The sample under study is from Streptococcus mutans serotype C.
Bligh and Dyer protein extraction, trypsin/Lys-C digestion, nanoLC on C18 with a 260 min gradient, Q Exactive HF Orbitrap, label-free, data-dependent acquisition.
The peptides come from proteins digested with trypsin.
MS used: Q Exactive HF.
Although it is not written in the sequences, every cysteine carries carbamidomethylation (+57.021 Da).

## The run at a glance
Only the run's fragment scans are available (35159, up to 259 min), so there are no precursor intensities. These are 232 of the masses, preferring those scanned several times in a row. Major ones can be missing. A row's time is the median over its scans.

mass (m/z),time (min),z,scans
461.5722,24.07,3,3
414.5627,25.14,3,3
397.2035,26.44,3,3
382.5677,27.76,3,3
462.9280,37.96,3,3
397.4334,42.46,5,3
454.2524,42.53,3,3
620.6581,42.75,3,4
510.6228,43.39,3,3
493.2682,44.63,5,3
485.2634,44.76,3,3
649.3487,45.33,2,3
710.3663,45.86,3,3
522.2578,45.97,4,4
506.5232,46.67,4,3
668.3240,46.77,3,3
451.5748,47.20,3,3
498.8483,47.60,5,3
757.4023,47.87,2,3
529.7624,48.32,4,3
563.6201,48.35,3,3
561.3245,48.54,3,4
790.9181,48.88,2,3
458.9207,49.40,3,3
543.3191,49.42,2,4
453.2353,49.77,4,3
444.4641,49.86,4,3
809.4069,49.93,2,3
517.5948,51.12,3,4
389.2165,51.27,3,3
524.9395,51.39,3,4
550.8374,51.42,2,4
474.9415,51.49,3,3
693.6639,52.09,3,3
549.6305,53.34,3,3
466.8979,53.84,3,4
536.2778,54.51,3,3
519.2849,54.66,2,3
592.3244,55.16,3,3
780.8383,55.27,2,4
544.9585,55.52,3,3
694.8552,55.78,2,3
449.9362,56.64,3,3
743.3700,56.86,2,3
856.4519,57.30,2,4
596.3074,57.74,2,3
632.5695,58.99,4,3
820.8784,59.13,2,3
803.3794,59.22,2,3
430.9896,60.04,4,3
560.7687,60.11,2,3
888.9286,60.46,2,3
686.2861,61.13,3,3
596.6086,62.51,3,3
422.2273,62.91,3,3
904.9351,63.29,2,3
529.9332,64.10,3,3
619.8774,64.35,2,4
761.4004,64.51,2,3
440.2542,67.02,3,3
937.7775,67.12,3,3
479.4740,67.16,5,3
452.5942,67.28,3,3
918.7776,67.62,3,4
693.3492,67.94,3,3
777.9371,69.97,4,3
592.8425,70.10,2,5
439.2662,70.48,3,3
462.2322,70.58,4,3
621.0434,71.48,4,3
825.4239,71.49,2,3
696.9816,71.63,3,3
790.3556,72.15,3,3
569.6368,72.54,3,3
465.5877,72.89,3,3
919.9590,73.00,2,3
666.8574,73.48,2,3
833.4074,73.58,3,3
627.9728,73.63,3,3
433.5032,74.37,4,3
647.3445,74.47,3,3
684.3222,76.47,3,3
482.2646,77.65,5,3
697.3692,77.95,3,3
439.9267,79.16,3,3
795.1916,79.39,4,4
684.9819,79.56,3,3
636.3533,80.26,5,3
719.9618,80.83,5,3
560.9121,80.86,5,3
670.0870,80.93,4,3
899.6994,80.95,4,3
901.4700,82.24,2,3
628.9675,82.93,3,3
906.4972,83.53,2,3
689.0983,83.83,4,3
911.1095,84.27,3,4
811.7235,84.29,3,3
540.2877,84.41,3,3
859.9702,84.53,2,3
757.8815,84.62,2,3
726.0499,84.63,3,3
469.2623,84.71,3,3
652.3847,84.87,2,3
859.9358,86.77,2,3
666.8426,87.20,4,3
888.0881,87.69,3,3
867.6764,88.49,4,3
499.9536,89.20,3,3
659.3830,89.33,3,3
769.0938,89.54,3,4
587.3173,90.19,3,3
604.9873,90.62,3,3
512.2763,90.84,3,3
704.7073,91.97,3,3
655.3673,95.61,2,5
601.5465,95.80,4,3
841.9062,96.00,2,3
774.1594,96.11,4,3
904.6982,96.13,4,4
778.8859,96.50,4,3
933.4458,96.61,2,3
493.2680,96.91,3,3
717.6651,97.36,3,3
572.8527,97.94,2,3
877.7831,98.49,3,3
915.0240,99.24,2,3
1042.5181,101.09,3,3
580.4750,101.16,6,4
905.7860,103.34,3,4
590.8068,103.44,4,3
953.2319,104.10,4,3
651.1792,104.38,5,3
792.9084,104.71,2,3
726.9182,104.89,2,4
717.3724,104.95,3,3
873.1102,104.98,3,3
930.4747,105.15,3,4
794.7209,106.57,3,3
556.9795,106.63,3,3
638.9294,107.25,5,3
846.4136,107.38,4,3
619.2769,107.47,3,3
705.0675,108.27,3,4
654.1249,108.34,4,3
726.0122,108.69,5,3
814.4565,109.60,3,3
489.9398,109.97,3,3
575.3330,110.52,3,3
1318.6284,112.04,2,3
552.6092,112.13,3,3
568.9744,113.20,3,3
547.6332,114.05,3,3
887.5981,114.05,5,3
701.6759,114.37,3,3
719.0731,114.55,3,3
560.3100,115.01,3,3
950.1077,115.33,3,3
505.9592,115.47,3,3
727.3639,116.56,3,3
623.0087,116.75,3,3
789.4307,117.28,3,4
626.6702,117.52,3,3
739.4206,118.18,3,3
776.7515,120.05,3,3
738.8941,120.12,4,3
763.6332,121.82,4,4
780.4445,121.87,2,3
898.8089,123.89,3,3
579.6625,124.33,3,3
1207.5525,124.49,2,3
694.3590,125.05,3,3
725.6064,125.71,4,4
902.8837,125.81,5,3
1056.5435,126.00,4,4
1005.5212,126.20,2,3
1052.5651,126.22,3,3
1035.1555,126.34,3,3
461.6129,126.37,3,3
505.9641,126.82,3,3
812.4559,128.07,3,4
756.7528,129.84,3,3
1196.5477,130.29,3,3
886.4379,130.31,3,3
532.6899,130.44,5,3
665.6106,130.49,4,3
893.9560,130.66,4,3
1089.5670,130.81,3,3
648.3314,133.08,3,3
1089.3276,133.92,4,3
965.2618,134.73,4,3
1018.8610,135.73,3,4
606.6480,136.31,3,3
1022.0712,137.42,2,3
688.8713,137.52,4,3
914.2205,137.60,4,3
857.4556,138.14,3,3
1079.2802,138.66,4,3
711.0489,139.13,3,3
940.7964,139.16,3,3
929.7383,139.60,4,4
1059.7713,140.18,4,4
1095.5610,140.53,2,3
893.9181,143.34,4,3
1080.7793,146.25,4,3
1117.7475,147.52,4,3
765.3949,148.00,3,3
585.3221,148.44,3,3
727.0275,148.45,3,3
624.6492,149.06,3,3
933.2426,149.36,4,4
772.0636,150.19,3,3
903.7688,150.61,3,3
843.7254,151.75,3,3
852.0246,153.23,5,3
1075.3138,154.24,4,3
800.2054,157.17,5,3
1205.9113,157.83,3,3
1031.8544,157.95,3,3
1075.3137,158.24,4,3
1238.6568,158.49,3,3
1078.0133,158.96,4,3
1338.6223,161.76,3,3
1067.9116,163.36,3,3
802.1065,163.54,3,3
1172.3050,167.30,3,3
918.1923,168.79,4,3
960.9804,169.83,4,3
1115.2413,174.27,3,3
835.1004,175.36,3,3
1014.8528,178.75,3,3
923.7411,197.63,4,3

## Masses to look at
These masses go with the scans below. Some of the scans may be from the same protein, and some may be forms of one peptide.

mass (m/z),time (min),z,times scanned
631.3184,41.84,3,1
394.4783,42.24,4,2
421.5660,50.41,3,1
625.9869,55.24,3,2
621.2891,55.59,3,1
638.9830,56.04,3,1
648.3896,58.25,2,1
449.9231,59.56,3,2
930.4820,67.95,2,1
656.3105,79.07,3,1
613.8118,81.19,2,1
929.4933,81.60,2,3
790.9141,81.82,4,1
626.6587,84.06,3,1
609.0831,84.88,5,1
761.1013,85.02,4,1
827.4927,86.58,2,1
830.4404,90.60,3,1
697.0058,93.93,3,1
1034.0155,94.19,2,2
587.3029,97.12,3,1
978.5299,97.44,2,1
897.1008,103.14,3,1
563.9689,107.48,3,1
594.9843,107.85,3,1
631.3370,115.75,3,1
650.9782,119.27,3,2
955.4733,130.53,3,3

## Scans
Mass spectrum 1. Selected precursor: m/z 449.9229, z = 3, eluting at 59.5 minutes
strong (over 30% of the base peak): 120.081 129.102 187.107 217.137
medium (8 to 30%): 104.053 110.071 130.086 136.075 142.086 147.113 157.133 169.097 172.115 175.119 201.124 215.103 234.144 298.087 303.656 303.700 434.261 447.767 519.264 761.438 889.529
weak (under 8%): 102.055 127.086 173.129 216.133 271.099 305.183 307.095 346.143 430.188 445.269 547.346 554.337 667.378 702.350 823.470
Peak assignments: y1 +K = 147.113, y2 +S = 234.144, y4 +TV = 434.261, y5 +I = 547.346, y7 +DV = 761.438, y8 +K = 889.529, y8^2+ = 445.269, b2 +DV = 215.103, b3 +M = 346.143, b6 +IKD = 702.350, y1-18 = 129.102, y1-17 = 130.086, y2-18 = 216.133, a2 = 187.107, int. TV-28 = 173.129, int. TV = 201.124, immonium M = 104.053
Proposed peptide: DVMIKDVITVSK (0.99)

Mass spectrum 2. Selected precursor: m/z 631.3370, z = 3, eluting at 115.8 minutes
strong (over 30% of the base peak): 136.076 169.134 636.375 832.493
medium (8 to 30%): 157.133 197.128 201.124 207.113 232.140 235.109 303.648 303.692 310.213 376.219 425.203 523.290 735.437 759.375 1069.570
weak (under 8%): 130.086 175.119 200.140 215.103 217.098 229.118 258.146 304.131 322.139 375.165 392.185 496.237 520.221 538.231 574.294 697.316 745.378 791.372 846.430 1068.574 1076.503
Peak assignments: y3 +TQK = 376.219, y4 +F = 523.290, y5 +L = 636.375, y6 +V = 735.437, y7 +P = 832.493, b2 +FS = 235.109, b6 = 697.316, y1-17 = 130.086, y2-17 = 258.146, b2-18 = 217.098, a2 = 207.113, int. PV-28 = 169.134, int. PV = 197.128, int. IS = 201.124, int. LD = 229.118, int. SAY-18 = 304.131, int. PVL = 310.213, int. SAY = 322.139, immonium Y = 136.076
Proposed peptide: FSAYLDISYPVLFTQK (0.90)

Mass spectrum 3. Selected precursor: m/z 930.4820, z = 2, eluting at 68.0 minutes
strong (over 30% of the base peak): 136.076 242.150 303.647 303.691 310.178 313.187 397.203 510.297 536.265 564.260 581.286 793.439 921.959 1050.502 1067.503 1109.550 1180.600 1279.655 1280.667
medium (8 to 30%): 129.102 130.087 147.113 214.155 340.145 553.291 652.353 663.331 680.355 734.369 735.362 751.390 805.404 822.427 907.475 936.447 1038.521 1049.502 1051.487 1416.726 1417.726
Peak assignments: y1 +K = 147.113, y2 +Y = 310.178, y3 +S = 397.203, y4 +L = 510.297, y7 +PSV = 793.439, y8 +N = 907.475, y9 +M = 1038.521, y10 +A = 1109.550, y11 +A = 1180.600, y12 +V = 1279.655, y13 +H = 1416.726, b2 +QL = 242.150, b3 +A = 313.187, b5 +MH = 581.286, b6 +V = 680.355, b7 +A = 751.390, b8 +A = 822.427, b10 +MN = 1067.503, y1-18 = 129.102, y1-17 = 130.087, b5-17 = 564.260, b6-17 = 663.331, b7-17 = 734.369, b8-17 = 805.404, b9-17 = 936.447, b10-18 = 1049.502, b10-17 = 1050.502, a2 = 214.155, a5 = 553.291, p-17^2+ = 921.959, int. AMH = 340.145, immonium Y = 136.076, y12 M+1 = 1280.667, y13 M+1 = 1417.726
Proposed peptide: QLAMHVAAMNPSVLSYK (0.99)

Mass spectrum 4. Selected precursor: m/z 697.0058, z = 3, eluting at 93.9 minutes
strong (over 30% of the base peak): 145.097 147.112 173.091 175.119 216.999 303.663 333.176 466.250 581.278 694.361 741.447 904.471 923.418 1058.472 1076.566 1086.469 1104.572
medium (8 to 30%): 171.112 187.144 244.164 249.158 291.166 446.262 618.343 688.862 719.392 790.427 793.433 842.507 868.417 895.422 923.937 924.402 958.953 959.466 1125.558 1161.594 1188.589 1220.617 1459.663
Peak assignments: y1 +K = 147.112, y3 +GE = 333.176, y4 +I = 446.262, y6 +AT = 618.343, y7 +T = 719.392, y8 +A = 790.427, y9 +N = 904.471, y19^2+ = 958.953, b2 +TA = 173.091, b10 = 923.418, b11 +Y = 1086.469, y12-17 = 1220.617, a2 = 145.097, a11 = 1058.472, int. IG = 171.112
Proposed peptide: TAAGDTLEAAYVNATATIGEK, carrying a sodium ion in place of a proton (+21.982 Da) at an undetermined site (0.90)

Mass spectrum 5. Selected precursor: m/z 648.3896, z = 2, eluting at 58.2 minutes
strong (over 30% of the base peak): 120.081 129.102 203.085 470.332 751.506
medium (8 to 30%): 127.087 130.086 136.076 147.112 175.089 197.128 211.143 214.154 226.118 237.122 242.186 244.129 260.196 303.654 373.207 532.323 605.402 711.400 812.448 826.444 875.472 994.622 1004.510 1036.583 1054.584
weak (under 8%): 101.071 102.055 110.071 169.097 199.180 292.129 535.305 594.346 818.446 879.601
Peak assignments: y1 +K = 147.112, y2 +L = 260.196, y4 +PL = 470.332, y7 +PAL = 751.506, y8 +K = 879.601, y9 +D = 994.622, b2 +AM = 203.085, b8 = 826.444, b10 +PL = 1036.583, y1-18 = 129.102, y1-17 = 130.086, y2-18 = 242.186, a2 = 175.089, int. PALPLL = 605.402
Proposed peptide: AMVDKPALPLLK (0.99)
Probably mixed in: SGFEGGQTPLFR/2 at m/z 648.32, with b3 = 292.129, y4 = 532.323, y7 = 818.446, y8 = 875.472, y9 = 1004.510

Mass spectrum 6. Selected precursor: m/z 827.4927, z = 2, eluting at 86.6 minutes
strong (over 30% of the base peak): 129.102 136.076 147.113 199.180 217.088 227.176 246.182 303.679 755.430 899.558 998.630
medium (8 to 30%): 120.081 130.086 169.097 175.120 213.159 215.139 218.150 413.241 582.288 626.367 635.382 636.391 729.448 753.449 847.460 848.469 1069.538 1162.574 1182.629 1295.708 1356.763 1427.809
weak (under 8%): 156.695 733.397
Peak assignments: y1 +K = 147.113, y2 +V = 246.182, y6 = 729.448, y8 +GI = 899.558, y9 +V = 998.630, y12 +DDK = 1356.763, y13 +A = 1427.809, b2 +LL = 227.176, b4 +AD = 413.241, b7 +DKV = 755.430, y1-18 = 129.102, y1-17 = 130.086, a2 = 199.180
Proposed peptide: LLADDKVGILE(me)QVVK (0.80); else other (0.20)

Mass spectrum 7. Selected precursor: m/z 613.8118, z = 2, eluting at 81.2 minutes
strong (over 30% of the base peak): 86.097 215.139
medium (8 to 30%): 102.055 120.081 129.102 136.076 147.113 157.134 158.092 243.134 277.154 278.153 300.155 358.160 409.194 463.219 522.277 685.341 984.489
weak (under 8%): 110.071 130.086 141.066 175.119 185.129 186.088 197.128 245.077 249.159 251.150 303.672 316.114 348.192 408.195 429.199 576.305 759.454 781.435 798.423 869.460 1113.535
Peak assignments: y1 +K = 147.113, y2 +M = 278.153, y3 +M = 409.194, y4 +I = 522.277, y5 +Y = 685.341, y6 +I = 798.423, y7 +A = 869.460, y8 +D = 984.489, y9 +E = 1113.535, b2 +LE = 243.134, b3 +D = 358.160, b4 +A = 429.199, y1-18 = 129.102, y1-17 = 130.086, a2 = 215.139, int. AI-28 = 157.134, int. AI = 185.129, int. ED = 245.077, int. IY-28 = 249.159, int. IY = 277.154, int. DAI = 300.155, int. EDA = 316.114, int. AIY = 348.192, int. YIM = 408.195, int. DAIY = 463.219, immonium L/I = 86.097, immonium E = 102.055, immonium Y = 136.076
Proposed peptide: LEDAIYIMMK (0.99)

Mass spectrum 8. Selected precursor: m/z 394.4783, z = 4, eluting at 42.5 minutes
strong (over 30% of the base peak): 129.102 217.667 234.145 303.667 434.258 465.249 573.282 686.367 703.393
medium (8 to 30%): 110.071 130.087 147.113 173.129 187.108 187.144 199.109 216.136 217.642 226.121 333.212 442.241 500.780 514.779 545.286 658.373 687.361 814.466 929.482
Relative to scan 1, this peptide measures about 227.14 Da heavier. Recurring here: that scan's y1, y2 and y4. Moved by the same mass: that scan's b2 to 442.241 (b4 here), b3 to 573.282 (b5 here), b6 to 929.482 (b8 here).
Peak assignments: y1 +K = 147.113, y2 +S = 234.145, y3 +V = 333.212, y4 +T = 434.258, b4 = 442.241, b5 +M = 573.282, b6 +I = 686.367, b7 +K = 814.466, b8 +D = 929.482, b8^2+ = 465.249, b9^2+ +V = 514.779, y1-18 = 129.102, y1-17 = 130.087, y2-18 = 216.136, a5 = 545.286, a6 = 658.373, int. VS = 187.108
Proposed peptide: ARDVMIKDVITVSK (0.99)

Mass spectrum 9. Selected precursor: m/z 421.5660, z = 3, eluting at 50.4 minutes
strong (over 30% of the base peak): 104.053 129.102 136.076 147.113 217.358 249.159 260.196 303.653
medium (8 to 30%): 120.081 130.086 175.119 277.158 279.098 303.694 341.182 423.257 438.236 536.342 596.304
Peak assignments: y1 +K = 147.113, y2 +L = 260.196, y3 +Y = 423.257, y4 +L = 536.342, b3 +KPD = 341.182, b4 +P = 438.236, b6 +AS = 596.304, y1-18 = 129.102, y1-17 = 130.086, immonium M = 104.053, immonium Y = 136.076
Proposed peptide: KPDPASMLYLK (0.99)

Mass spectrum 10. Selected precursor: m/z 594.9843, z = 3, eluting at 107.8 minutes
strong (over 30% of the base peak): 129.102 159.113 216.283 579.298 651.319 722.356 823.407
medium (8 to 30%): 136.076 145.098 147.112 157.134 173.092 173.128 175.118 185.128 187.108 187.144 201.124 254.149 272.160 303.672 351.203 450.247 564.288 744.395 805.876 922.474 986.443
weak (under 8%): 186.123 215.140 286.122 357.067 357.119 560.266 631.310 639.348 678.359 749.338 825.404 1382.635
Peak assignments: y1 +R = 175.118, y4 +GFA = 450.247, y5 +N = 564.288, y6 +S = 651.319, y7 +A = 722.356, y8 +T = 823.407, y9 +V = 922.474, b2 +IA = 185.128, b3 +S = 272.160, b3-18 = 254.149, b7-18 = 744.395, a2 = 157.134, int. TA-28 = 145.098, int. TA = 173.092, int. SL-28 = 173.128, int. SL = 201.124
Proposed peptide: IASLFTEVVTASNGFAR (0.99)

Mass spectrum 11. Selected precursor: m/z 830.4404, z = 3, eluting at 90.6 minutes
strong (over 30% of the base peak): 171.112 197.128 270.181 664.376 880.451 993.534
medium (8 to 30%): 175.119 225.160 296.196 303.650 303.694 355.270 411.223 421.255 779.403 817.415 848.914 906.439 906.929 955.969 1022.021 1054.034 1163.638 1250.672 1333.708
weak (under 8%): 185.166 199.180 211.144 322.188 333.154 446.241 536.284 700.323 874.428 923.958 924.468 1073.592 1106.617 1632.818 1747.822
Peak assignments: y1 +R = 175.119, y2 +F = 322.188, y3 +V = 421.255, y4 +D = 536.284, y5 +K = 664.376, y6 +D = 779.403, y7 +T = 880.451, y8 +I = 993.534, y9 +I = 1106.617, y10 +G = 1163.638, y11 +S = 1250.672, y15^2+ = 848.914, y16^2+ +D = 906.439, y17^2+ +V = 955.969, y19^2+ +PV = 1054.034, b2 +IG = 171.112, b3 +V = 270.181, y12-64 = 1333.708, y16-64^2+ = 874.428, y19-64^2+ = 1022.021, int. PV = 197.128, int. LP = 211.144, int. PVV = 296.196, int. PVVD = 411.223
Proposed peptide: IGVLPVVDGNQM(ox)SGIITDKDVFR (0.99)

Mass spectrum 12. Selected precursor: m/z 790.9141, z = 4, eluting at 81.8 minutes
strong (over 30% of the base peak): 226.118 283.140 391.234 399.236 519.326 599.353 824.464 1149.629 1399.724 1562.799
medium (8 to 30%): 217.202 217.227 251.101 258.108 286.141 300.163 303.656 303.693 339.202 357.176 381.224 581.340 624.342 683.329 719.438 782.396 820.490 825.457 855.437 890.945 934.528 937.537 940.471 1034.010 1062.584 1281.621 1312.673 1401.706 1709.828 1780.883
Peak assignments: y3 +PFK = 391.234, y4 +K = 519.326, y6 +TV = 719.438, y7 +T = 820.490, y8 +N = 934.528, y9 +Q = 1062.584, y10 +S = 1149.629, y11 +Y = 1312.673, y12 +S = 1399.724, y13 +Y = 1562.799, y14 +F = 1709.828, y14^2+ = 855.437, y15 +A = 1780.883, y15^2+ = 890.945, y16^2+ +V = 940.471, b6 = 599.353, b8 +PQ = 824.464, b9 +L = 937.537, b6-18 = 581.340, int. PQ = 226.118, int. YS = 251.101, int. AGE = 258.108, int. GEV = 286.141, int. GNK = 300.163, int. PQL = 339.202, int. AGEV = 357.176, int. GNKV = 399.236
Proposed peptide: SIGNKVPQLSAGEVAFYSYSQNTTVKPFK (0.99)

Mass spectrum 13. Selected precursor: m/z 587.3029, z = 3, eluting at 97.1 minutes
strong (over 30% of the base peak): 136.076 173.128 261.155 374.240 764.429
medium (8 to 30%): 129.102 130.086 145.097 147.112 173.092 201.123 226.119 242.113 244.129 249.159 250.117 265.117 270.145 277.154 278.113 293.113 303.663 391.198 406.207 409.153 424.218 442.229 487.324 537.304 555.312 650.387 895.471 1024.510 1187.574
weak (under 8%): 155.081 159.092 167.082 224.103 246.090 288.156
Peak assignments: y1 +K = 147.112, y2 +N = 261.155, y3 +L = 374.240, y4 +L = 487.324, y5 +Y = 650.387, y6 +N = 764.429, y7 +M = 895.471, y8 +E = 1024.510, y9 +Y = 1187.574, b2 +AT = 173.092, y1-18 = 129.102, y1-17 = 130.086, y2-17 = 244.129, b2-18 = 155.081, b3-18 = 242.113, b5-18 = 442.229, b6-18 = 555.312, a2 = 145.097, int. SL-28 = 173.128, int. SL = 201.123, int. MN = 246.090, int. IY-28 = 249.159, int. NY-28 = 250.117, int. YE-28 = 265.117, int. SLS-18 = 270.145, int. IY = 277.154, int. NY = 278.113, int. SLS = 288.156, int. YE = 293.113, int. NYL = 391.198, int. MNY = 409.153, immonium Y = 136.076
Proposed peptide: ATSLSIYEMNYLLNK (0.99)

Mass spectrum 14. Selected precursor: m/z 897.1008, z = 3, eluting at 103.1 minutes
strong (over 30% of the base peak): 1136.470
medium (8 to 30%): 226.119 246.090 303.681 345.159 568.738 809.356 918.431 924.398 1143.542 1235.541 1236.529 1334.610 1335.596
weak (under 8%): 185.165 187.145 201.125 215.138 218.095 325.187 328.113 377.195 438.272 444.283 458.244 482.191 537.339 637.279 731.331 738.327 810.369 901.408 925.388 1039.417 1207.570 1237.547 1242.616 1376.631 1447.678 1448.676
Peak assignments: y3 +AMR = 377.195, y5 +ME = 637.279, y6 +T = 738.327, y7 +A = 809.356, y8 +D = 924.398, y9 +D = 1039.417, y10 +P = 1136.470, y10^2+ = 568.738, y11 +V = 1235.541, y12 +V = 1334.610, y13 +L = 1447.678, b2 +NM = 246.090, b3 +V = 345.159, b4 +I = 458.244, b9 = 918.431, b12 +PAG = 1143.542, b13 +V = 1242.616, b9-17 = 901.408, a2 = 218.095, int. IS = 201.125, int. PAG = 226.119, int. PAGV = 325.187, int. PDD = 328.113, int. PAGVL = 438.272, int. PAGVLV = 537.339, y13 M+1 = 1448.676
Proposed peptide: NMVISNSATPAGVLVVPDDATMEAMR (0.99)

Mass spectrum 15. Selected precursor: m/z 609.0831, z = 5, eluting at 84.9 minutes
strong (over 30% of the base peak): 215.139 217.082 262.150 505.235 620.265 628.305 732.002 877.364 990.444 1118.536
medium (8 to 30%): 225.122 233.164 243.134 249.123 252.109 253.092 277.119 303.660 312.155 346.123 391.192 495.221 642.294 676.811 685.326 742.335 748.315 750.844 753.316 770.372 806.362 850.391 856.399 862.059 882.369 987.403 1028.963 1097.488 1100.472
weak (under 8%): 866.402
Peak assignments: y2 +SR = 262.150, y3 +E = 391.192, y4 +N = 505.235, y5 +D = 620.265, y6 +Q = 748.315, y7 +E = 877.364, y8 +I = 990.444, y9 +K = 1118.536, y10^2+ +H = 628.305, y11^2+ +N = 685.326, y12^2+ +M = 750.844, y14^2+ +AQ = 850.391, y17^2+ +DEL = 1028.963, y18^2+ +H = 1097.488, y18^3+ = 732.002, b2 +EL = 243.134, b9 = 1100.472, y11-17^2+ = 676.811, y12-17^2+ = 742.335, y13-17^2+ = 806.362, b2-18 = 225.122, b3-18 = 312.155, a2 = 215.139, int. SE = 217.082, int. EF-28 = 249.123, int. NH = 252.109, int. HD = 253.092, int. EF = 277.119, int. SEE = 346.123, int. IHDE = 495.221
Proposed peptide: ELSEEFIHDELAQMNHKIEQDNESR (0.99)

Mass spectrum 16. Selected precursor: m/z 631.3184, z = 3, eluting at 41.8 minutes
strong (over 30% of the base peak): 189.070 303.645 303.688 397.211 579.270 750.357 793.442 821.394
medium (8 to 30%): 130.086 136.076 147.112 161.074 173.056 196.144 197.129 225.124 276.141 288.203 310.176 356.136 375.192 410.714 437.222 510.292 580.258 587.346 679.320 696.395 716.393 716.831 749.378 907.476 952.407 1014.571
Against scan 3, this peptide measures about 31.98 Da heavier. Recurring here: scan 3's y1, y2, y3, y4, y7 and y8.
Peak assignments: y1 +K = 147.112, y2 +Y = 310.176, y3 +S = 397.211, y4 +L = 510.292, y6 +SV = 696.395, y7 +P = 793.442, y8 +N = 907.476, y1-17 = 130.086, b2-17 = 225.124, b5-18 = 579.270, b5-17 = 580.258, b6-17 = 679.320, b7-18 = 749.378, b7-17 = 750.357, b7-18^2+ = 375.192, b8-17 = 821.394, b8-18^2+ = 410.714, int. AM(ox)H = 356.136, immonium Y = 136.076
Proposed peptide: QLAM(ox)HVAAM(ox)NPSVLSYK (0.90)

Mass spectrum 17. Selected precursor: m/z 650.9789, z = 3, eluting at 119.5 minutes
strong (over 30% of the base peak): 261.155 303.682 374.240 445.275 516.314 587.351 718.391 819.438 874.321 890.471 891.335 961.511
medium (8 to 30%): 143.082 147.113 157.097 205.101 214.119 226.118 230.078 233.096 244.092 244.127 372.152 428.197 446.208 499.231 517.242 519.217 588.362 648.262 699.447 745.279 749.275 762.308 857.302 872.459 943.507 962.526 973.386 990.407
Peak assignments: y1 +K = 147.113, y2 +N = 261.155, y3 +L = 374.240, y4 +A = 445.275, y5 +A = 516.314, y6 +A = 587.351, y7 +M = 718.391, y8 +T = 819.438, y9 +A = 890.471, y10 +A = 961.511, b2 +AA = 143.082, b4 +ND = 372.152, b5 +F = 519.217, b6 +E = 648.262, b7 +N = 762.308, b9 +EV = 990.407, y2-17 = 244.127, y9-18 = 872.459, y10-18 = 943.507, b7-17 = 745.279, b8-17 = 874.321, b9-17 = 973.386, int. TM-28 = 205.101, int. AAA = 214.119, int. ND = 230.078, int. TM = 233.096, int. EN = 244.092
Proposed peptide: AANDFENEVAATMAAALNK (0.99)

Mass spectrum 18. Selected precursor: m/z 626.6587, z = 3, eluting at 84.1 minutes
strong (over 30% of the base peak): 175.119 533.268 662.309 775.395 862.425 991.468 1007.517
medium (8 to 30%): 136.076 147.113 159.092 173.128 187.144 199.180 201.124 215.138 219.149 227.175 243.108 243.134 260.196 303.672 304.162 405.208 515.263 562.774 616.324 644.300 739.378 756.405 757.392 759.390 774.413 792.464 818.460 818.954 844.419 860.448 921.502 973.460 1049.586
Peak assignments: y1 +R = 175.119, y2 +E = 304.162, y3 +T = 405.208, y4 +Q = 533.268, y5 +E = 662.309, y6 +I = 775.395, y7 +S = 862.425, y8 +E = 991.468, b2 +LL = 227.175, b7 = 774.413, y5-18 = 644.300, y7-18 = 844.419, y8-18 = 973.460, b7-18 = 756.405, b7-17 = 757.392, a2 = 199.180, int. SI-28 = 173.128, int. TI-28 = 187.144, int. SI = 201.124, int. TI = 215.138, int. NQ = 243.108, int. IE = 243.134
Proposed peptide: LLNQGFTIESIEQTER (0.99)

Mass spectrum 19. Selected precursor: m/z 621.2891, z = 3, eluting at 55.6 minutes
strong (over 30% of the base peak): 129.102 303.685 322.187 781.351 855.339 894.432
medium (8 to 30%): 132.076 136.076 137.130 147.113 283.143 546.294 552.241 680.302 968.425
Peak assignments: y2 +FR = 322.187, y4 +DD = 552.241, y5 +Q = 680.302, y6 +T = 781.351, y7 +I = 894.432, b8 = 855.339, b9 +I = 968.425
Proposed peptide: NNHAGTMEIITQDDFR (0.90)

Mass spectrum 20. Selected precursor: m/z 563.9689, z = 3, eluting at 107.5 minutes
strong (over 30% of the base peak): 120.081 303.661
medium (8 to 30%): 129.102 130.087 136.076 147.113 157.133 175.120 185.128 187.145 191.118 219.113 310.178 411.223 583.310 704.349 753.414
Peak assignments: y1 +K = 147.113, y2 +Y = 310.178, y3 +T = 411.223, y5 +TA = 583.310, y7 +GL = 753.414, b2 +AF = 219.113, y1-18 = 129.102, y1-17 = 130.087, a2 = 191.118, int. LA-28 = 157.133, int. LA = 185.128, immonium F = 120.081, immonium Y = 136.076
Proposed peptide: AFVATLADFGLTATYK as its M+1 isotope (0.90)

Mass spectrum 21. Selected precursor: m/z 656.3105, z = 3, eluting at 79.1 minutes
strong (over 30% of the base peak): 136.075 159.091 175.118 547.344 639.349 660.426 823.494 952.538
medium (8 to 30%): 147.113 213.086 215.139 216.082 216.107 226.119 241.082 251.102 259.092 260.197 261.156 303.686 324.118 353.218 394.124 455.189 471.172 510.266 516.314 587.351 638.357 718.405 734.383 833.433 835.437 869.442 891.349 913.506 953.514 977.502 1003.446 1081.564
Compared with scan 17, the neutral mass is about 15.99 Da heavier. The peaks in common include scan 17's y1, y2, y5 and y6. Moved by the same mass: scan 17's y7 to 734.383, y8 to 835.437, y10 to 977.502.
Peak assignments: y1 +K = 147.113, y2 +N = 261.156, y5 +AAL = 516.314, y6 +A = 587.351, y7 +M(ox) = 734.383, y8 +T = 835.437, y10 +AA = 977.502, b8 = 891.349, y10-64 = 913.506
Proposed peptide: AANDFENEVAATM(ox)AAALNK (0.90)

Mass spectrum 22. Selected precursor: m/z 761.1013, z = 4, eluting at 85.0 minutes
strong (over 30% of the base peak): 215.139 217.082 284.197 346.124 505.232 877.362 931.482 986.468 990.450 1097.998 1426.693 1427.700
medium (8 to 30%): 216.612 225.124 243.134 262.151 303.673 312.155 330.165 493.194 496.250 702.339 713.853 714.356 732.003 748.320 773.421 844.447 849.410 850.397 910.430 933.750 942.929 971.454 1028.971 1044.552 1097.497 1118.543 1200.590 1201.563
The same neutral mass as scan 15, in a different charge state and at about the same time. Shared peaks include scan 15's y6, y7, y8, y9, y14^2+, y17^2+, y18^2+ and y18^3+.
Peak assignments: y2 +SR = 262.151, y4 +NE = 505.232, y6 +QD = 748.320, y7 +E = 877.362, y8 +I = 990.450, y9 +K = 1118.543, y14^2+ = 850.397, y16^2+ +EL = 971.454, y17^2+ +D = 1028.971, y18^2+ +H = 1097.497, y18^3+ = 732.003, y23^3+ = 933.750, b2 +EL = 243.134, b3 +S = 330.165, b2-18 = 225.124, b3-18 = 312.155, a2 = 215.139, int. SE = 217.082, int. SEE = 346.124, int. SEEF = 493.194, y18^2+ M+1 = 1097.998
Proposed peptide: ELSEEFIHDELAQMNHKIEQDNESR (0.99)
Probably mixed in: IGIIDNNNPETIHFYASSFK/3 at m/z 760.72, with b3 = 284.197, y7 = 849.410, y8 = 986.468, y12 = 1426.693

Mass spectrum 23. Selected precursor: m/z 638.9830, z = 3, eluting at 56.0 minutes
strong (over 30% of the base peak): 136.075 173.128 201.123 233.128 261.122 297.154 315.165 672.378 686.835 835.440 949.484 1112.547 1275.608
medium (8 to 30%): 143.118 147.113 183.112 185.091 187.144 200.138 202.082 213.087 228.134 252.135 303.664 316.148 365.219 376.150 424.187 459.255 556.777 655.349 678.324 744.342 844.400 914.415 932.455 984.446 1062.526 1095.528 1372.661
Peak assignments: y1 +K = 147.113, y4 +PNT = 459.255, y6 +GR = 672.378, y7 +Y = 835.440, y8 +N = 949.484, y9 +Y = 1112.547, y9^2+ = 556.777, y10 +Y = 1275.608, y11 +P = 1372.661, y11^2+ = 686.835, y12^2+ +D = 744.342, y14^2+ +SI = 844.400, b3 +GGI = 228.134, b4 +S = 315.165, y6-17 = 655.349, y8-17 = 932.455, y9-17 = 1095.528, y11-17^2+ = 678.324, b4-18 = 297.154, a3 = 200.138, int. IS-28 = 173.128, int. IS-18 = 183.112, int. DP-28 = 185.091, int. IS = 201.123, int. DP = 213.087, int. PY-28 = 233.128, int. PY = 261.122, int. SID = 316.148, int. DPY = 376.150, int. PYY = 424.187, immonium Y = 136.075
Proposed peptide: GGISIDPYYNYGRPNTK (0.99)

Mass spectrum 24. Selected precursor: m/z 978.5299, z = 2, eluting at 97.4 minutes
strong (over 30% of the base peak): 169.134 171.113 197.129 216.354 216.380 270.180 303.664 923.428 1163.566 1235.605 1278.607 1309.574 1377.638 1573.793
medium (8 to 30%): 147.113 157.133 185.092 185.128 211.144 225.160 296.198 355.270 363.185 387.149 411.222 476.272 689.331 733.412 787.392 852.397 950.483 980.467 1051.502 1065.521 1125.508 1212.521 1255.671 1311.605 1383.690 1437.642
Compared with scan 11, this peptide measures about 533.25 Da lighter. Shared peaks include that scan's b2 and b3. Shifted by that mass, divided by the ion's charge: scan 11's y17^2+ to 689.331 (y13^2+ here), y19^2+ to 787.392 (y15^2+ here).
Peak assignments: y1 +K = 147.113, y3 +TD = 363.185, y4 +I = 476.272, y7 +SGI = 733.412, y11 = 1163.566, y12 +D = 1278.607, y13^2+ +V = 689.331, y15 +PV = 1573.793, y15^2+ = 787.392, b2 +IG = 171.113, b3 +V = 270.180, int. PVV = 296.198, int. PVVD = 411.222
Proposed peptide: IGVLPVVDGNQMSGIITDK (0.99)
Probably mixed in: AIATDDIHIDVAFLGAPSSDAYGNANGTR/3 at m/z 978.14, with b2 = 185.128, y8 = 852.397, y9 = 923.428, b10 = 1065.521, y12 = 1212.521, y13 = 1309.574, y15 = 1437.642

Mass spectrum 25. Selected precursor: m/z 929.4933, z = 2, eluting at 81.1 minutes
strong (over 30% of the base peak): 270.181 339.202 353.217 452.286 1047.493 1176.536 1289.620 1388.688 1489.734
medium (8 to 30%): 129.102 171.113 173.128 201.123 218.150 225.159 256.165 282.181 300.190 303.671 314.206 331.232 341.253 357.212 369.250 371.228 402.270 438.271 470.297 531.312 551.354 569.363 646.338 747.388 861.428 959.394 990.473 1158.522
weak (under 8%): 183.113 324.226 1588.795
Peak assignments: y2 +AK = 218.150, y3 +L = 331.232, y4 +A = 402.270, y5 +E = 531.312, y6 +D = 646.338, y7 +T = 747.388, y8 +N = 861.428, y9 +E = 990.473, y10 +G = 1047.493, y11 +E = 1176.536, y12 +L = 1289.620, y13 +V = 1388.688, y14 +T = 1489.734, y15 +V = 1588.795, b2 +IG = 171.113, b3 +V = 270.181, b4 +V = 369.250, b5 +T = 470.297, b6 +V = 569.363, y1-18 = 129.102, y2-17 = 201.123, y3-17 = 314.206, y11-18 = 1158.522, b5-18 = 452.286, b6-18 = 551.354, a4 = 341.253, int. GVV = 256.165, int. VVT-18 = 282.181, int. VVT = 300.190, int. GVVT = 357.212
Proposed peptide: IGVVTVLEGENTDEALAK (0.99)

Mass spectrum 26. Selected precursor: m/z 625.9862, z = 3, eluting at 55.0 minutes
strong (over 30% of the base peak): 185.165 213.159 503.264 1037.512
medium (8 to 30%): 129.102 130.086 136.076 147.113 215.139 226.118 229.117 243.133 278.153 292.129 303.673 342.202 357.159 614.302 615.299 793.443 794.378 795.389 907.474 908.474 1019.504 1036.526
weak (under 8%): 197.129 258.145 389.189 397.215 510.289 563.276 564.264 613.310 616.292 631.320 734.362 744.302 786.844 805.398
Against scan 16, this peptide measures about 16.00 Da lighter. Recurring here: that scan's y1, y3, y4, y7 and y8.
Peak assignments: y1 +K = 147.113, y3 +SY = 397.215, y4 +L = 510.289, y7 +PSV = 793.443, y8 +N = 907.474, y10^2+ +AM(ox) = 563.276, y1-18 = 129.102, y1-17 = 130.086, y9-18 = 1036.526, y9-17 = 1037.512, b5-17 = 564.264, b7-17 = 734.362, b8-17 = 805.398, b10-64 = 1019.504, immonium Y = 136.076
Proposed peptide: QLAMHVAAM(ox)NPSVLSYK (0.90)
Probably mixed in: LVELYQPQMK/2 at m/z 624.84, with b2 = 213.159, y2 = 278.153, b3 = 342.202, y4 = 503.264, y5 = 631.320, y6 = 794.378

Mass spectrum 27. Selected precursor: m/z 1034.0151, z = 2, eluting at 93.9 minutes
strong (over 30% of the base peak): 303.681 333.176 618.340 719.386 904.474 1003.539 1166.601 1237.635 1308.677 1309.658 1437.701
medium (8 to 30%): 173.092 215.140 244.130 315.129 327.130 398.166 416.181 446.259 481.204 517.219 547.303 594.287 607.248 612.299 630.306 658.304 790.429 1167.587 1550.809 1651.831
Relative to scan 4, the neutral mass is about 21.98 Da lighter. The peaks in common include scan 4's b2, y3, y4, y6, y7, y8 and y9.
Peak assignments: y3 +GEK = 333.176, y4 +I = 446.259, y5 +T = 547.303, y6 +A = 618.340, y7 +T = 719.386, y8 +A = 790.429, y9 +N = 904.474, y10 +V = 1003.539, y11 +Y = 1166.601, y12 +A = 1237.635, y13 +A = 1308.677, y14 +E = 1437.701, y15 +L = 1550.809, y16 +T = 1651.831, b2 +TA = 173.092, b3 +A = 244.130, b5 +GD = 416.181, b6 +T = 517.219, b7 +L = 630.306, b5-18 = 398.166, b7-18 = 612.299, int. TL = 215.140, int. AAGD = 315.129
Proposed peptide: TAAGDTLEAAYVNATATIGEK (0.99)

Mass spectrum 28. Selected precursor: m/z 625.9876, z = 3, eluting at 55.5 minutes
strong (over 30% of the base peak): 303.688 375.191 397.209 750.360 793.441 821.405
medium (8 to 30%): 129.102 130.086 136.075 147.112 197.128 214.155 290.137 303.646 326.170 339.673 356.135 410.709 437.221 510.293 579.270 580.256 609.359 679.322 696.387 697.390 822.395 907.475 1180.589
The same precursor as scan 26. A modification may sit on another residue here, which would move the fragments between the two sites. Recurring here: scan 26's y1, y3, y4, y7 and y8.
Peak assignments: y1 +K = 147.112, y3 +SY = 397.209, y4 +L = 510.293, y5 +V = 609.359, y6 +S = 696.387, y7 +P = 793.441, y8 +N = 907.475, y11 +AAM = 1180.589, y1-18 = 129.102, y1-17 = 130.086, b5-18 = 579.270, b5-17 = 580.256, b5-18^2+ = 290.137, b6-17 = 679.322, b6-18^2+ = 339.673, b7-17 = 750.360, b7-18^2+ = 375.191, b8-17 = 821.405, b8-18^2+ = 410.709, a2 = 214.155, int. AM(ox)H = 356.135, immonium Y = 136.075
Proposed peptide: QLAM(ox)HVAAMNPSVLSYK (0.99)

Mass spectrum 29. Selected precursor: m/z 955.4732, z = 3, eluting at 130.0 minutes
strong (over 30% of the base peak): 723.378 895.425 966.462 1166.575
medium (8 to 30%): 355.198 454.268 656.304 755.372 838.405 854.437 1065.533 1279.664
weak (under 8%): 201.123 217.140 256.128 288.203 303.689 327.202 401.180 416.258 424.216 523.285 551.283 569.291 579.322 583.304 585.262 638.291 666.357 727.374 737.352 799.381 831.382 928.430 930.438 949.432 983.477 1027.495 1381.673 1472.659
Peak assignments: y5 = 666.357, y11 = 1381.673, b16^2+ = 928.430, y15-18^2+ = 930.438
Proposed peptide: LRESTDTAISYFVPN(deam)CPVFREAYK (0.20); else LRESTDTAISYFVPNCPVFREAYK as its M+1 isotope (0.15); else other (0.65)
A deamidated peptide is hard to tell from a heavier isotope of the unmodified one.

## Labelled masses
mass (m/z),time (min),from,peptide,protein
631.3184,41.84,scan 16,QLAM(ox)HVAAM(ox)NPSVLSYK,tsf
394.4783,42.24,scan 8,ARDVMIKDVITVSK,CBS domain-containing protein (A0AAX1K3D0)
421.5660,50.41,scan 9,KPDPASMLYLK,HAD-IA family hydrolase (A0AAX1K3B5)
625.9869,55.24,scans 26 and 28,QLAM(ox)HVAAMNPSVLSYK,tsf
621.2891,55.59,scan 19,NNHAGTMEIITQDDFR,ABC transporter permease (A0AAX1K450)
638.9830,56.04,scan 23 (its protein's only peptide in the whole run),GGISIDPYYNYGRPNTK,queF (rests on one peptide)
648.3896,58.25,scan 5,AMVDKPALPLLK,tsf
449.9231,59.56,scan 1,DVMIKDVITVSK,CBS domain-containing protein (A0AAX1K3D0)
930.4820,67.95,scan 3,QLAMHVAAMNPSVLSYK,tsf
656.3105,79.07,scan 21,AANDFENEVAATM(ox)AAALNK,tsf
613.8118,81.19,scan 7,LEDAIYIMMK,CBS domain-containing protein (A0AAX1K3D0)
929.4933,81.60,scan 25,IGVVTVLEGENTDEALAK,a variant or close relative of tsf
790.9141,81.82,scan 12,SIGNKVPQLSAGEVAFYSYSQNTTVKPFK,ABC transporter permease (A0AAX1K450)
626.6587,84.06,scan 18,LLNQGFTIESIEQTER,CBS domain-containing protein (A0AAX1K3D0)
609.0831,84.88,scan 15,ELSEEFIHDELAQMNHKIEQDNESR,tsf
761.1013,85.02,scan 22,ELSEEFIHDELAQMNHKIEQDNESR,tsf
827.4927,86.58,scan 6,LLADDKVGILE(me)QVVK (uncertain),"CBS domain-containing protein (A0AAX1K3D0), if the peptide is right"
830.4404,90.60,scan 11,IGVLPVVDGNQM(ox)SGIITDKDVFR,CBS domain-containing protein (A0AAX1K3D0)
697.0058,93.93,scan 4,TAAGDTLEAAYVNATATIGEK with a sodium ion in place of a proton (+21.982 Da) (unlocalised),tsf
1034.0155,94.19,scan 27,TAAGDTLEAAYVNATATIGEK,tsf
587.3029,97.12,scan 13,ATSLSIYEMNYLLNK,CBS domain-containing protein (A0AAX1K3D0)
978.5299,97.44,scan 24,IGVLPVVDGNQMSGIITDK,CBS domain-containing protein (A0AAX1K3D0)
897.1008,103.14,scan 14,NMVISNSATPAGVLVVPDDATMEAMR,ABC transporter permease (A0AAX1K450)
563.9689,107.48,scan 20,AFVATLADFGLTATYK as its M+1 isotope,HAD-IA family hydrolase (A0AAX1K3B5)
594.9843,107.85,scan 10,IASLFTEVVTASNGFAR,HAD-IA family hydrolase (A0AAX1K3B5)
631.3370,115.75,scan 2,FSAYLDISYPVLFTQK,ABC transporter permease (A0AAX1K450)
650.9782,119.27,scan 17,AANDFENEVAATMAAALNK,tsf
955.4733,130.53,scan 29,LRESTDTAISYFVPN(deam)CPVFREAYK (only a guess),"HAD-IA family hydrolase (A0AAX1K3B5), if the peptide is right"

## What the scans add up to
- Scans 1, 7, 8, 11, 13, 18 and 24: 7 peptides of CBS domain-containing protein (IGS65_000445, A0AAX1K3D0). These scans cover residues 60-74, 77-90, 94-103, 106-128 and 200-215 of its 219 residues. Scan 6 may belong here too.
- Scans 2, 12, 14 and 19: 4 peptides of ABC transporter permease (IGS65_003195, A0AAX1K450). These scans cover residues 354-369, 387-431 and 451-476 of its 667 residues.
- Scans 3, 4, 5, 15, 16, 17, 21, 22, 25, 26, 27 and 28: 6 peptides of Elongation factor Ts (tsf, Q8DS12) or of its close relatives.
- Scans 9, 10 and 20: 3 peptides of HAD-IA family hydrolase (IGS65_001930, A0AAX1K3B5). These scans cover residues 27-42 and 120-147 of its 194 residues. Scan 29 may belong here too.